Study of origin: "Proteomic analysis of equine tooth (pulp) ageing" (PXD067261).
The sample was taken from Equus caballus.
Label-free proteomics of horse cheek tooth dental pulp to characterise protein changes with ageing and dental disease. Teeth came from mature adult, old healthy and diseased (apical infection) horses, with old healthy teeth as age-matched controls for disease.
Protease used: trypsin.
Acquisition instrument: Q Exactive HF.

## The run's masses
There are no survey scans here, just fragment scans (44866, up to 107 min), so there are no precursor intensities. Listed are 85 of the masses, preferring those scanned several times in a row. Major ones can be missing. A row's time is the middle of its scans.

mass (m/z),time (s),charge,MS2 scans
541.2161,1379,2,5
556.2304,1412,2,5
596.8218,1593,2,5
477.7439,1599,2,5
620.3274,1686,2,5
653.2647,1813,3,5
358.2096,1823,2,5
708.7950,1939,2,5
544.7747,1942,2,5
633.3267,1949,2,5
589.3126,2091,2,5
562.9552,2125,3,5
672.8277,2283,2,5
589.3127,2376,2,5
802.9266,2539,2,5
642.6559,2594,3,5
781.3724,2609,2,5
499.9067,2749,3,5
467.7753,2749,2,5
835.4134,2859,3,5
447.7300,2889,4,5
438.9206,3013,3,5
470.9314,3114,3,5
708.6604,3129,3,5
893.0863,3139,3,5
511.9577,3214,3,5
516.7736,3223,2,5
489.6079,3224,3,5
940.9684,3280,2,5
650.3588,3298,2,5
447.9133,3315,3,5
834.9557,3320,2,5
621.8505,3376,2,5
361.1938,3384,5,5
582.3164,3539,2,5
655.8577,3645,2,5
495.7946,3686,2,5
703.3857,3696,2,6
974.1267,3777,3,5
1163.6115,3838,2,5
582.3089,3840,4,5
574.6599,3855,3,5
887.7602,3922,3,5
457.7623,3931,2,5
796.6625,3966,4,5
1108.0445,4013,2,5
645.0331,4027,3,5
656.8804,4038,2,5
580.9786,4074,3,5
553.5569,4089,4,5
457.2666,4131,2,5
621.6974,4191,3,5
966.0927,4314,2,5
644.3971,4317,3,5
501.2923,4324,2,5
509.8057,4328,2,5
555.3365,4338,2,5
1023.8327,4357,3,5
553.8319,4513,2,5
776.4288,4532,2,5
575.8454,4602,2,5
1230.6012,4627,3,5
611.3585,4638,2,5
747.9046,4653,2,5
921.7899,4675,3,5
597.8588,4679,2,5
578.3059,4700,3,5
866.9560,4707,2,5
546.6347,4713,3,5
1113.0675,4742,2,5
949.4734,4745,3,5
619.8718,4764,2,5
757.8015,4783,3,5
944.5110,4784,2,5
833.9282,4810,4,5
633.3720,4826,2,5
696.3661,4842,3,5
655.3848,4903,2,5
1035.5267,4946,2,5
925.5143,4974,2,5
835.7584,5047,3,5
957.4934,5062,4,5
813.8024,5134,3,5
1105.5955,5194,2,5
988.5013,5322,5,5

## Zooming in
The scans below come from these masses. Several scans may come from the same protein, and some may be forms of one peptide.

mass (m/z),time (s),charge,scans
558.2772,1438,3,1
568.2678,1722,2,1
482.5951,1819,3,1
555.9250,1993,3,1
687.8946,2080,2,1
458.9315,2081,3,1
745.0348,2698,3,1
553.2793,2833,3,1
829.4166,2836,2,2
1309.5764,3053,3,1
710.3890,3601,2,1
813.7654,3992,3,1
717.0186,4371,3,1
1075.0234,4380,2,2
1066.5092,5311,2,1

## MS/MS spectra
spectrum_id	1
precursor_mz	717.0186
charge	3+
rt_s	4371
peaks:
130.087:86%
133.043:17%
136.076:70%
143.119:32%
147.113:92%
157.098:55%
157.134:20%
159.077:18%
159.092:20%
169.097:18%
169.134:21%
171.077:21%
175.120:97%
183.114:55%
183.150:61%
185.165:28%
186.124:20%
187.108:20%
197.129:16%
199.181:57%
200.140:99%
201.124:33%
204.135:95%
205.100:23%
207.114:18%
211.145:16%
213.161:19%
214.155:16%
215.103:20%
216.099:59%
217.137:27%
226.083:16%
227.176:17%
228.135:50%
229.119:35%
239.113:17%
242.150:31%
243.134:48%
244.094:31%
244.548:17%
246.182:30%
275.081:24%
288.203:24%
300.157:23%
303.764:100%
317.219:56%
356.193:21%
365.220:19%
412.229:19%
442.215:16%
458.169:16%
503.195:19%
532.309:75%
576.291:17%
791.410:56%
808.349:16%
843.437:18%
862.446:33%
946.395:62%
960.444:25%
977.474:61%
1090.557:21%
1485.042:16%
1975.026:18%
Potential peptides:
  C[+57.0215]NLDGSGLEIIDAMQSQLGK [very strong, 99%]
From: Prolow-density lipoprotein receptor-related protein 1 (LRP1, F6PMY4)
Peak annotations: y1-NH3+ 130.087, a1+ 133.043, y1+ 147.113, y2-H2O+ 186.124, y2-NH3+ 187.108, y2+ 204.135, b2+ 275.081, internal GLE 300.157, y3+ 317.219, b4+ 503.195, y5+ 532.309, y7+ 791.410, y8+ 862.446, b9+ 946.395, y9-NH3+ 960.444, y9+ 977.474, y10+ 1090.557

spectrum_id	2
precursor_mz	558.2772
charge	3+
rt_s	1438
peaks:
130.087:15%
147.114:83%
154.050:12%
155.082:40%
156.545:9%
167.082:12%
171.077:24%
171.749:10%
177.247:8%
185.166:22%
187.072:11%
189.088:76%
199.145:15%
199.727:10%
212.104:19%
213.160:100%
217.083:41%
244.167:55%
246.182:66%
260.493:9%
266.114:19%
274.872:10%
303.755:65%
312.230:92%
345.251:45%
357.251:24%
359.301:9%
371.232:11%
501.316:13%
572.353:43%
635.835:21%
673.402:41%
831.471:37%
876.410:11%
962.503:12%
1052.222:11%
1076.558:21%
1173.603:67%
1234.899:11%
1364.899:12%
Potential peptides:
  SEQGPPGGMGTTATRPK as its M+1 isotope [very strong, 98%]
From: Muscular LMNA interacting protein (MLIP, F7DV91)
Peak annotations: y1-NH3+ 130.087, y1+ 147.114, internal GP 155.082, a2+ 189.088, internal PGG 212.104, b2+ 217.083, y2+ 244.167, y4+ 501.316, y5+ 572.353, y13++ 635.835, y6+ 673.402, y8+ 831.471, y11+ 1076.558, y12+ 1173.603

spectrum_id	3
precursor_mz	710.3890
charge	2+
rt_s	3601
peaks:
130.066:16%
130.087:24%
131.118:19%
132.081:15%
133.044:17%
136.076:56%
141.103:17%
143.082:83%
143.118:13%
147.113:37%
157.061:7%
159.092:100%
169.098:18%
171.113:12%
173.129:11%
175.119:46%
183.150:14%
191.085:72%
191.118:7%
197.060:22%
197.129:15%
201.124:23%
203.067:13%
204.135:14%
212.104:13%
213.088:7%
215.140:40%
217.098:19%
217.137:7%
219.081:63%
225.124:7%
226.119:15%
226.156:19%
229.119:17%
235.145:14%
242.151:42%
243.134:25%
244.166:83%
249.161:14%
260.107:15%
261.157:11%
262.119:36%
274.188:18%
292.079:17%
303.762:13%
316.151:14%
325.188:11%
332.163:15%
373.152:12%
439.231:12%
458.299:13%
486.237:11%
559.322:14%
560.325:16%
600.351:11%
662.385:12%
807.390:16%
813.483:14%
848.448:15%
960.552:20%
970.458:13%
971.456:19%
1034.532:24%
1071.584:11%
Potential peptides:
  SMLQFNLQTLPK [very strong, 99%]
From: Eukaryotic translation initiation factor 3 subunit D (EIF3D, F6VVG6)
Peak annotations: y1-NH3+ 130.087, y1+ 147.113, a2+ 191.085, b2+ 219.081, y2-H2O+ 226.156, y2+ 244.166, b3+ 332.163, y4+ 458.299, y7+ 813.483, y8+ 960.552, y9-NH3+ 1071.584

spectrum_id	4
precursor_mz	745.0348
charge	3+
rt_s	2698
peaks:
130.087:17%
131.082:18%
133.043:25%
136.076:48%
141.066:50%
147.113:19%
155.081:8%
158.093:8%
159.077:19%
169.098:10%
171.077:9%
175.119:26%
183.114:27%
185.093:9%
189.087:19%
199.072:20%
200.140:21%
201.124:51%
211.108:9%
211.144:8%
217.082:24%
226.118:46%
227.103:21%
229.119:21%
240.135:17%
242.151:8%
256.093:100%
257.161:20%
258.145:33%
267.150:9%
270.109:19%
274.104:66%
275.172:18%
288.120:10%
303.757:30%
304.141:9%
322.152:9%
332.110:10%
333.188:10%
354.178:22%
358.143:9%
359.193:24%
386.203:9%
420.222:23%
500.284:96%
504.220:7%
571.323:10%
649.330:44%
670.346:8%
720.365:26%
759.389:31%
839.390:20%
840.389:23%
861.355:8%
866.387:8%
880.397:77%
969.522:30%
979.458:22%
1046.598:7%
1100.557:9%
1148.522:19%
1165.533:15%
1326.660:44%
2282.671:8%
Potential peptides:
  GTDLQAPSHPEMPLGMAPQQK [very strong, 99%]
From: Muscular LMNA interacting protein (MLIP, F7DV91)
Peak annotations: y1-NH3+ 130.087, a2+ 131.082, b2-H2O+ 141.066, y1+ 147.113, b2+ 159.077, b3-H2O+ 256.093, y2-H2O+ 257.161, y2-NH3+ 258.145, b3+ 274.104, y2+ 275.172, internal PSH-H2O 304.141, internal PSH 322.152, internal PQQ 354.178, internal PEM 358.143, y3-NH3+ 386.203, y4+ 500.284, y5+ 571.323, y7+ 759.389, y9+ 969.522, y10+ 1100.557, y12+ 1326.660

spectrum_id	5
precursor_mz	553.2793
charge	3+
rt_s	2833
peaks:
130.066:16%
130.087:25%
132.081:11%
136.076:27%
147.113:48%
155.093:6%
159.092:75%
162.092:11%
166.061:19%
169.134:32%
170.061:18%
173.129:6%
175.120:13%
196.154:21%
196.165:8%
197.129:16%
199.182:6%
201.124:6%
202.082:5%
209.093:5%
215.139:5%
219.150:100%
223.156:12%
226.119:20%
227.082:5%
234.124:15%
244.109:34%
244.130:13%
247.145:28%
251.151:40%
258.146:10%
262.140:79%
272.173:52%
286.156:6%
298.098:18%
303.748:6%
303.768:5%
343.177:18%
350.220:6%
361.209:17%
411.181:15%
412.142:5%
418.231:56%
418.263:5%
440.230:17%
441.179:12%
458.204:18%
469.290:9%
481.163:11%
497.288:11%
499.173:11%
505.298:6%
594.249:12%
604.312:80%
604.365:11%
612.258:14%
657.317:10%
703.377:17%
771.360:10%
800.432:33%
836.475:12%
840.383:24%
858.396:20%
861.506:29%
Potential peptides:
  FVIHC[+57.0215]NSPVWGVDK [very strong, 99%]
From: MacroH2A.1 histone (MACROH2A1, A0A3Q2HWE7)
Peak annotations: y1-NH3+ 130.087, y1+ 147.113, imm W 159.092, internal PV-CO 169.134, internal PV 197.129, internal NS 202.082, a2+ 219.150, internal IH-CO 223.156, internal WG 244.109, y2-H2O+ 244.130, b2+ 247.145, internal IH 251.151, y2+ 262.140, internal VW 286.156, internal HC[+57.0215] 298.098, internal VWG 343.177, internal VIH 350.220, y3+ 361.209, internal IHC[+57.0215] 411.181, internal HC[+57.0215]N 412.142, y4+ 418.231, internal PVWG 440.230, internal WGVD 458.204, a4+ 469.290, b4+ 497.288, internal HC[+57.0215]NS 499.173, y5+ 604.312, b5+ 657.317, y6+ 703.377, b6+ 771.360, y7+ 800.432, b7-H2O+ 840.383, b7+ 858.396

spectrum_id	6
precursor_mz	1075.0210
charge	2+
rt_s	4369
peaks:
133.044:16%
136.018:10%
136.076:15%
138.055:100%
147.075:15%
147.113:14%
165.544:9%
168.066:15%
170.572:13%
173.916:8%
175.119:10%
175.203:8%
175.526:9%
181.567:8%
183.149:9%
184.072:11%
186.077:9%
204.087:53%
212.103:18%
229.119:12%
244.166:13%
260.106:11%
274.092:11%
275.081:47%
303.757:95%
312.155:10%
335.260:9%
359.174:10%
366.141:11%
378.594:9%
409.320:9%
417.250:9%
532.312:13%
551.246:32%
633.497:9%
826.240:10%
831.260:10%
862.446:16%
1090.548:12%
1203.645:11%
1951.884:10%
Same neutral mass as scan 1, in a different charge state and at about the same time. The peaks in common include scan 1's b2+, y1+, y5+, y8+ and y10+.
Potential peptides:
  C[+57.0215]NLDGSGLEIIDAMQSQLGK [strong, 90%]
From: Prolow-density lipoprotein receptor-related protein 1 (LRP1, F6PMY4)
Peak annotations: a1+ 133.044, y1+ 147.113, b2+ 275.081, y5+ 532.312, y8+ 862.446, y10+ 1090.548, y11+ 1203.645

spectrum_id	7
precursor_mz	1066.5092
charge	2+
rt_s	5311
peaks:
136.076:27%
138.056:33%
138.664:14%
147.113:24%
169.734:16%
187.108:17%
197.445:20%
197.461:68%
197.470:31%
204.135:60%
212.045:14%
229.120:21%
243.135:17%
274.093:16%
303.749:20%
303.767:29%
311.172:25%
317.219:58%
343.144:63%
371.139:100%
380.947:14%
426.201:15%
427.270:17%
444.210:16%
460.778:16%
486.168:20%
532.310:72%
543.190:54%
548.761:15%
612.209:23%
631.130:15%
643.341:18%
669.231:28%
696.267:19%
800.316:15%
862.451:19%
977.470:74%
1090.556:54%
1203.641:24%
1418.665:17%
Relative to scan 6, this peptide measures about 17.02 Da lighter. Recurring here: that scan's y1+, y5+, y8+, y10+ and y11+.
Potential peptides:
  C[+57.0215]N[-17.0265]LDGSGLEIIDAMQSQLGK [moderate, 75%]
From: Prolow-density lipoprotein receptor-related protein 1 (LRP1, F6PMY4), if the peptide is right
Peak annotations: y1+ 147.113, y2-NH3+ 187.108, y2+ 204.135, internal LD 229.120, internal LE 243.135, y3+ 317.219, a3+ 343.144, b3+ 371.139, y4-H2O+ 427.270, b4+ 486.168, y5+ 532.310, b5+ 543.190, b6-H2O+ 612.209, y6-NH3+ 643.341, b7-H2O+ 669.231, y8+ 862.451, y9+ 977.470, y10+ 1090.556, y11+ 1203.641

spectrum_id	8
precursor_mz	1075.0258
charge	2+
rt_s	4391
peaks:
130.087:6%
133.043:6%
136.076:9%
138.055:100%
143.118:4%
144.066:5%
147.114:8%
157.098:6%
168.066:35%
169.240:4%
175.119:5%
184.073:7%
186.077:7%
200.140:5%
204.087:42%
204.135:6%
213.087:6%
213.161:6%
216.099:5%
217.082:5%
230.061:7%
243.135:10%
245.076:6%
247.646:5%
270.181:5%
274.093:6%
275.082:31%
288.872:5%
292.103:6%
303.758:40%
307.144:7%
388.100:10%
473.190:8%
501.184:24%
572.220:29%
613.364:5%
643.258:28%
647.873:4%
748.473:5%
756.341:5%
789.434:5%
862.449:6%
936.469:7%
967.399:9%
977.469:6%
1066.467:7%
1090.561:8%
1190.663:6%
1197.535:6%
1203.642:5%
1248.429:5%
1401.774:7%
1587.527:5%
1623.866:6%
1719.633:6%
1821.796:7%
The same neutral mass as scan 1, in a different charge state and at about the same time. Recurring here: scan 1's b2+, y1+, y2+, y8+, y9+ and y10+.
Potential peptides:
  C[+57.0215]NLDGSGLEIIDAMQSQLGK [strong, 90%]
From: Prolow-density lipoprotein receptor-related protein 1 (LRP1, F6PMY4)
Peak annotations: y1-NH3+ 130.087, a1+ 133.043, y1+ 147.114, y2+ 204.135, b2+ 275.082, y8+ 862.449, y9+ 977.469, y10+ 1090.561, y11+ 1203.642

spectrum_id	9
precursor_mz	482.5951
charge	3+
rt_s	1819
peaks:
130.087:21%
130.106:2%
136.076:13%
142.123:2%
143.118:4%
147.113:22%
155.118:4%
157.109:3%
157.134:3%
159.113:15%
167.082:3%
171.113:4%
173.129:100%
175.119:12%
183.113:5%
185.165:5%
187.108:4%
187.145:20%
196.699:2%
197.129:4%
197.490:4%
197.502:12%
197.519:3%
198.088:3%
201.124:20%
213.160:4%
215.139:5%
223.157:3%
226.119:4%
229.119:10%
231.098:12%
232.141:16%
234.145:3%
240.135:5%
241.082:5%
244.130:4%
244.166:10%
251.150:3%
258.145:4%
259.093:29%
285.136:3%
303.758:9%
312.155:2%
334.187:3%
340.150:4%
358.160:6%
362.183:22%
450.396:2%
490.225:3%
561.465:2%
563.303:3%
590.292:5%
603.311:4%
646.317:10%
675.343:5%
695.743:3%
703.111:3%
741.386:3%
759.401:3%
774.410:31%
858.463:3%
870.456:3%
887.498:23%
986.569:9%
Potential peptides:
  TVEEVIVERNEK as its M+1 isotope [very strong, 99%]
From: Zona occludens protein 1 (TJP1, A0A3Q2HI47)
Peak annotations: y1-NH3+ 130.087, y1+ 147.113, a2+ 173.129, b2-H2O+ 183.113, internal VI-CO 185.165, b2+ 201.124, internal VI 213.160, internal VE 229.119, internal EE-CO 231.098, internal EE-H2O 241.082, y2-H2O+ 258.145, internal EE 259.093, b3-H2O+ 312.155, internal VEE-H2O 340.150, internal VEE 358.160, y5+ 675.343, y6+ 774.410, y7+ 887.498, y8+ 986.569

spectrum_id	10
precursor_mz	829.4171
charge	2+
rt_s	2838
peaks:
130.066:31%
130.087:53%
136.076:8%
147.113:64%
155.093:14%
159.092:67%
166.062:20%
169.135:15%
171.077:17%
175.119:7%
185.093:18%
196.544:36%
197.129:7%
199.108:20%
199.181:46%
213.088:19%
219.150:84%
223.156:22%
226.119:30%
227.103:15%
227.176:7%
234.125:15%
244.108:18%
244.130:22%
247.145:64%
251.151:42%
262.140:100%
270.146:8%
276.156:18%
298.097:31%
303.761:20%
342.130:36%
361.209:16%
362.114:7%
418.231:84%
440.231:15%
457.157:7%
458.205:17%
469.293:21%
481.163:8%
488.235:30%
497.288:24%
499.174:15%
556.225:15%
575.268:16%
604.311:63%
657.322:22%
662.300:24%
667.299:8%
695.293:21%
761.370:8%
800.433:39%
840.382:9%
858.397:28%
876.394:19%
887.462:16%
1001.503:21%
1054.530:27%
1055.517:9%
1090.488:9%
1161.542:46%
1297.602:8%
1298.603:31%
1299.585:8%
Same neutral mass as scan 5, in a different charge state and at about the same time. Recurring here: that scan's b5+, b7+, y1+, y2+, y3+, y4+, y5+ and y7+.
Potential peptides:
  FVIHC[+57.0215]NSPVWGVDK [very strong, 99%]
From: MacroH2A.1 histone (MACROH2A1, A0A3Q2HWE7)
Peak annotations: y1-NH3+ 130.087, y1+ 147.113, imm W 159.092, internal PV-CO 169.135, internal SP 185.093, internal PV 197.129, a2+ 219.150, internal IH-CO 223.156, internal WG 244.108, y2-H2O+ 244.130, b2+ 247.145, internal IH 251.151, y2+ 262.140, internal HC[+57.0215] 298.097, y3+ 361.209, internal C[+57.0215]NS 362.114, y4+ 418.231, internal PVWG 440.231, internal WGVD 458.205, a4+ 469.293, b4+ 497.288, internal HC[+57.0215]NS 499.174, y5+ 604.311, b5+ 657.322, y7+ 800.433, b7-H2O+ 840.382, b7+ 858.397, y8+ 887.462, y9+ 1001.503, b9+ 1054.530, y10+ 1161.542, b11+ 1297.602, y11+ 1298.603

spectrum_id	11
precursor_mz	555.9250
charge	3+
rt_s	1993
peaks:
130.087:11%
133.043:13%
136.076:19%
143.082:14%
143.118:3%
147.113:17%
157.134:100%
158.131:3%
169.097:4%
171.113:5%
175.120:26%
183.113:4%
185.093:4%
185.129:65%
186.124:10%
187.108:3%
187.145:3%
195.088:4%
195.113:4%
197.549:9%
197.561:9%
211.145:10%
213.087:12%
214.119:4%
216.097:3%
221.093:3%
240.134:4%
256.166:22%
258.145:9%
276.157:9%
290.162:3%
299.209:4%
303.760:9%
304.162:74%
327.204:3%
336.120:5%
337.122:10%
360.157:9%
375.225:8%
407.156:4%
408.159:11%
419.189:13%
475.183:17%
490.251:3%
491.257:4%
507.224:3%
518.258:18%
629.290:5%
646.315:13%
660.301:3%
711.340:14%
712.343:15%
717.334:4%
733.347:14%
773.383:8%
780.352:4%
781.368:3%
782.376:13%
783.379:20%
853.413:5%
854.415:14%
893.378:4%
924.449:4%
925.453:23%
Potential peptides:
  LGKPDFDC[+57.0215]SQVDER [very strong, 99%]
From: Sulfhydryl oxidase (GFER, A0A3Q2GZW8)
Peak annotations: imm C(cam) 133.043, a2+ 143.118, b2+ 171.113, y1+ 175.120, b3+ 299.209, y2+ 304.162, internal PDF 360.157, y3+ 419.189, internal PDFD 475.183, y4+ 518.258, y5-NH3+ 629.290, y5+ 646.315, y6+ 733.347, b7+ 773.383, y7+ 893.378

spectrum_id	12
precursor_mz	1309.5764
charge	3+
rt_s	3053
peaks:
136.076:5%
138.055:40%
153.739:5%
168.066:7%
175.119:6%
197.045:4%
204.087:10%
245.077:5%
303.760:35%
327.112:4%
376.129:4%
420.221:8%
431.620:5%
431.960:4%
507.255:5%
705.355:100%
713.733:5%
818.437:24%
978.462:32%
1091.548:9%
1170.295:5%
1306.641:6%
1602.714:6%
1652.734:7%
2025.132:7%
Potential peptides:
  VYDESIQLDHEGTNPC[+57.0215]SVNN[+0.9840]GEC[+57.0215]SQLC[+57.0215]LPTSGSTR as its M+1 isotope [weak, 50%]
  VYDESIQLDHEGTN[+0.9840]PC[+57.0215]SVNNGEC[+57.0215]SQLC[+57.0215]LPTSGSTR as its M+1 isotope [very weak, 20%]
  VYDESIQLDHEGTNPC[+57.0215]SVNNGEC[+57.0215]SQLC[+57.0215]LPTSGSTR as its M+2 isotope [very weak, 5%]
  VYDESIQLDHEGTNPC[+57.0215]SVN[+0.9840]NGEC[+57.0215]SQLC[+57.0215]LPTSGSTR as its M+1 isotope [very weak, 5%]
Deamidation and a 13C precursor both add about 1 Da.
From: Prolow-density lipoprotein receptor-related protein 1 (LRP1, F6PMY4)
Peak annotations (top candidate): imm Y 136.076, y1+ 175.119, internal DE 245.077, internal C[+57.0215]SQ 376.129, y4+ 420.221, y5+ 507.255, y7+ 705.355, y8+ 818.437, y9+ 978.462, y10+ 1091.548, y12+ 1306.641, y15+ 1652.734

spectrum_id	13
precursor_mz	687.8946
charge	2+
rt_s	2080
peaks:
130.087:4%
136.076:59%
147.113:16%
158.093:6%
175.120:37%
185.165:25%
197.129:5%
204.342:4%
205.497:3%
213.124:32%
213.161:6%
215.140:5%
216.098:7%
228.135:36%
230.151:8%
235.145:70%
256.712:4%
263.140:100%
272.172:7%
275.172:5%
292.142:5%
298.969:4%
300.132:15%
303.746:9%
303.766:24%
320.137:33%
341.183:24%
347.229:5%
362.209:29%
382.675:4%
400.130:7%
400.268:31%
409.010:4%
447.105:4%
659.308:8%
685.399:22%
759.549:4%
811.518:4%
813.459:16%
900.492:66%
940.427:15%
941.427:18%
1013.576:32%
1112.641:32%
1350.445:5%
Potential peptides:
  YVVISQGLDKPR [very strong, 99%]
From: Prolow-density lipoprotein receptor-related protein 1 (LRP1, F6PMY4)
Peak annotations: imm Y 136.076, y1-NH3+ 158.093, y1+ 175.120, internal VI-CO 185.165, internal VI 213.161, internal SQ 216.098, a2+ 235.145, b2+ 263.140, y2+ 272.172, internal DKP 341.183, b3+ 362.209, y3+ 400.268, y6+ 685.399, y7+ 813.459, y8+ 900.492, y9+ 1013.576, y10+ 1112.641

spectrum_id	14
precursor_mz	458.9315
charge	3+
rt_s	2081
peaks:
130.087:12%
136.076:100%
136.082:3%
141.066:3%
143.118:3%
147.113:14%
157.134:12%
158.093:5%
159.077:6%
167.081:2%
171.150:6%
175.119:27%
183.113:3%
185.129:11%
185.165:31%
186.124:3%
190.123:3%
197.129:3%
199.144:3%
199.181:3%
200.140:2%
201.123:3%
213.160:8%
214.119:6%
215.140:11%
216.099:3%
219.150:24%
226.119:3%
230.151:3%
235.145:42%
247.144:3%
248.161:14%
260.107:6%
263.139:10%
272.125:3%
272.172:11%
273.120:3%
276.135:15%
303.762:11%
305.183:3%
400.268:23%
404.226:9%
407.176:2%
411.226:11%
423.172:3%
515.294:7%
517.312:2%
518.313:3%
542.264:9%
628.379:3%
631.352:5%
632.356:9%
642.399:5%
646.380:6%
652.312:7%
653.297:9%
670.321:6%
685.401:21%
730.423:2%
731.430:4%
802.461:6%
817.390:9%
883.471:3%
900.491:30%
Same neutral mass as scan 13, in a different charge state and at about the same time. The peaks in common include scan 13's b2+, y1+, y2+, y3+, y6+ and y8+.
Potential peptides:
  YVVISQGLDKPR [very strong, 99%]
From: Prolow-density lipoprotein receptor-related protein 1 (LRP1, F6PMY4)
Peak annotations: imm Y 136.076, y1-NH3+ 158.093, internal VV-CO 171.150, y1+ 175.119, internal IS-H2O 183.113, internal VI-CO 185.165, internal VV 199.144, internal IS 201.123, internal VI 213.160, internal SQ 216.099, a2+ 235.145, b2+ 263.139, y2+ 272.172, internal SQG 273.120, y3+ 400.268, y4+ 515.294, y5+ 628.379, y6+ 685.401, y8-NH3+ 883.471, y8+ 900.491
Likely co-fragmented peptide: VFQMYTK, charge 2, m/z 458.74; its peaks: y1+ 147.113, b2+ 247.144, y2+ 248.161, y3+ 411.226, y4+ 542.264, y5+ 670.321, y6+ 817.390

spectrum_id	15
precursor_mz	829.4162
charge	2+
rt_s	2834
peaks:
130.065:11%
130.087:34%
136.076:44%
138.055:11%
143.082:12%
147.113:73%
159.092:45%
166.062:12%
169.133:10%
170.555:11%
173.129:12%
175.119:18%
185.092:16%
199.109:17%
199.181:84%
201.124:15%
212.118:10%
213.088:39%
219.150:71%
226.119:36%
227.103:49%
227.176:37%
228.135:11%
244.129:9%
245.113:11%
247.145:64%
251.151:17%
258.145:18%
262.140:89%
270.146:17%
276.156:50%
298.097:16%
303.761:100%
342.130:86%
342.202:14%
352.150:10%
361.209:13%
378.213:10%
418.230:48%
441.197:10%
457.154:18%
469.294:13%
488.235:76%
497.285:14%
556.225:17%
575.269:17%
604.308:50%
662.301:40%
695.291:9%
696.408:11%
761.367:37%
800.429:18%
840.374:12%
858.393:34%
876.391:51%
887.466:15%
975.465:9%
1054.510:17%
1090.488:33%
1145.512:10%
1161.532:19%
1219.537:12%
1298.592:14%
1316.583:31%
The same neutral mass as scan 5, at another charge and at about the same time. Shared peaks include scan 5's b4+, b7+, y1+, y2+, y3+, y4+, y5+ and y7+.
Potential peptides:
  FVIHC[+57.0215]NSPVWGVDK [very strong, 99%]
From: MacroH2A.1 histone (MACROH2A1, A0A3Q2HWE7)
Peak annotations: y1-NH3+ 130.087, y1+ 147.113, imm W 159.092, a2+ 219.150, y2-H2O+ 244.129, y2-NH3+ 245.113, b2+ 247.145, y2+ 262.140, y3+ 361.209, y4+ 418.230, a4+ 469.294, b4+ 497.285, y5+ 604.308, y7+ 800.429, b7-H2O+ 840.374, b7+ 858.393, y8+ 887.466, b9+ 1054.510, y10+ 1161.532, y11+ 1298.592

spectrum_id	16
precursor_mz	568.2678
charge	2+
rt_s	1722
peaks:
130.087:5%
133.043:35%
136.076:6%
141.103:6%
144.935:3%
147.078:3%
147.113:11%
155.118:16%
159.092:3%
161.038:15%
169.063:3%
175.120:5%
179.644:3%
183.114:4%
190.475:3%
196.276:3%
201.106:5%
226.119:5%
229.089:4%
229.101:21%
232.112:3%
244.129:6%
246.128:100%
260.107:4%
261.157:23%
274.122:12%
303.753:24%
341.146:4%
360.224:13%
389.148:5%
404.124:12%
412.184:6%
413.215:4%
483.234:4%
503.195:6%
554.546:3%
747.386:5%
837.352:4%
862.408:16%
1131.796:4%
Potential peptides:
  C[+57.0215]LDGAC[+57.0215]VVNK [very strong, 99%]
From: Prolow-density lipoprotein receptor-related protein 1 (LRP1, F6PMY4)
Peak annotations: y1-NH3+ 130.087, a1+ 133.043, y1+ 147.113, internal C[+57.0215]V-CO 232.112, y2-NH3+ 244.129, a2+ 246.128, internal C[+57.0215]V 260.107, y2+ 261.157, b2+ 274.122, y3+ 360.224, b3+ 389.148, internal DGAC[+57.0215] 404.124, y7+ 747.386, y8+ 862.408

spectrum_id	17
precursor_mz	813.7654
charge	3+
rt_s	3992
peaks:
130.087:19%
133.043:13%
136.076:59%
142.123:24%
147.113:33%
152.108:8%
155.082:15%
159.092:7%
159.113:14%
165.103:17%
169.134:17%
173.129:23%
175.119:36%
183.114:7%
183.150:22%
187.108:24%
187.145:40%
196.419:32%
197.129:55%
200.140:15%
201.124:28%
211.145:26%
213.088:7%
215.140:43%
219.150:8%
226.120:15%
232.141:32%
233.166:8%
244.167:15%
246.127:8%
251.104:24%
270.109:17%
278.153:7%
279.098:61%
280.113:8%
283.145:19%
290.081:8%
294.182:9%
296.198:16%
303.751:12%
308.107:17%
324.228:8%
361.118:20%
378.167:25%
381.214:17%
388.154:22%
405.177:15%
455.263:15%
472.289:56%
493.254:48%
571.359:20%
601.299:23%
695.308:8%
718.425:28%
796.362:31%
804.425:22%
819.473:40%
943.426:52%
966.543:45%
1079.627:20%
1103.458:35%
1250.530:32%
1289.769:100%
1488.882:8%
Potential peptides:
  LTVSSGDC[+57.0215]EAKPLIFTFVPTVR as its M+2 isotope [strong, 90%]
From: Muscular LMNA interacting protein (MLIP, F7DV91)
Peak annotations: imm C(cam) 133.043, y1+ 175.119, a2+ 187.145, b2-H2O+ 197.129, b2+ 215.140, b3-H2O+ 296.198, internal PLI 324.228, internal C[+57.0215]EA 361.118, y4-NH3+ 455.263, y4+ 472.289, y5+ 571.359, y6+ 718.425, y7+ 819.473, y8+ 966.543, y9+ 1079.627, y11+ 1289.769

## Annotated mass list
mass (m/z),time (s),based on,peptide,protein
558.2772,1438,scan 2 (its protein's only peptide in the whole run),SEQGPPGGMGTTATRPK as its M+1 isotope,MLIP (rests on one peptide)
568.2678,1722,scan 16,C[+57.0215]LDGAC[+57.0215]VVNK,LRP1
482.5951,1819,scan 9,TVEEVIVERNEK as its M+1 isotope,TJP1
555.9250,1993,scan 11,LGKPDFDC[+57.0215]SQVDER,GFER
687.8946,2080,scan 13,YVVISQGLDKPR,LRP1
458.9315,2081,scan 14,YVVISQGLDKPR,LRP1
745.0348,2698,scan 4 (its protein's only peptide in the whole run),GTDLQAPSHPEMPLGMAPQQK,MLIP (rests on one peptide)
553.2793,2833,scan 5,FVIHC[+57.0215]NSPVWGVDK,MACROH2A1
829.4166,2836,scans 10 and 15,FVIHC[+57.0215]NSPVWGVDK,MACROH2A1
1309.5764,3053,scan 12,VYDESIQLDHEGTNPC[+57.0215]SVNN[+0.9840]GEC[+57.0215]SQLC[+57.0215]LPTSGSTR as its M+1 isotope (uncertain),LRP1
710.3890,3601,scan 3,SMLQFNLQTLPK,EIF3D
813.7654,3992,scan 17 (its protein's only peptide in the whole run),LTVSSGDC[+57.0215]EAKPLIFTFVPTVR as its M+2 isotope,MLIP (rests on one peptide)
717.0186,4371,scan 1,C[+57.0215]NLDGSGLEIIDAMQSQLGK,LRP1
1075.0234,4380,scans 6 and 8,C[+57.0215]NLDGSGLEIIDAMQSQLGK,LRP1
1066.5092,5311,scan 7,C[+57.0215]N[-17.0265]LDGSGLEIIDAMQSQLGK (uncertain),"LRP1, if the peptide is right"

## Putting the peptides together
- Scans 1, 6, 8, 12, 13, 14 and 16: 4 peptides of Prolow-density lipoprotein receptor-related protein 1 (LRP1, F6PMY4). These scans cover residues 1786-1805, 1852-1886, 2017-2028 and 4364-4373 of its 4561 residues. Scan 7 may belong here too.
- Scans 2, 4 and 17: 3 peptides of Muscular LMNA interacting protein (MLIP, F7DV91). These scans cover residues 20-41, 146-162 and 181-201 of its 1030 residues.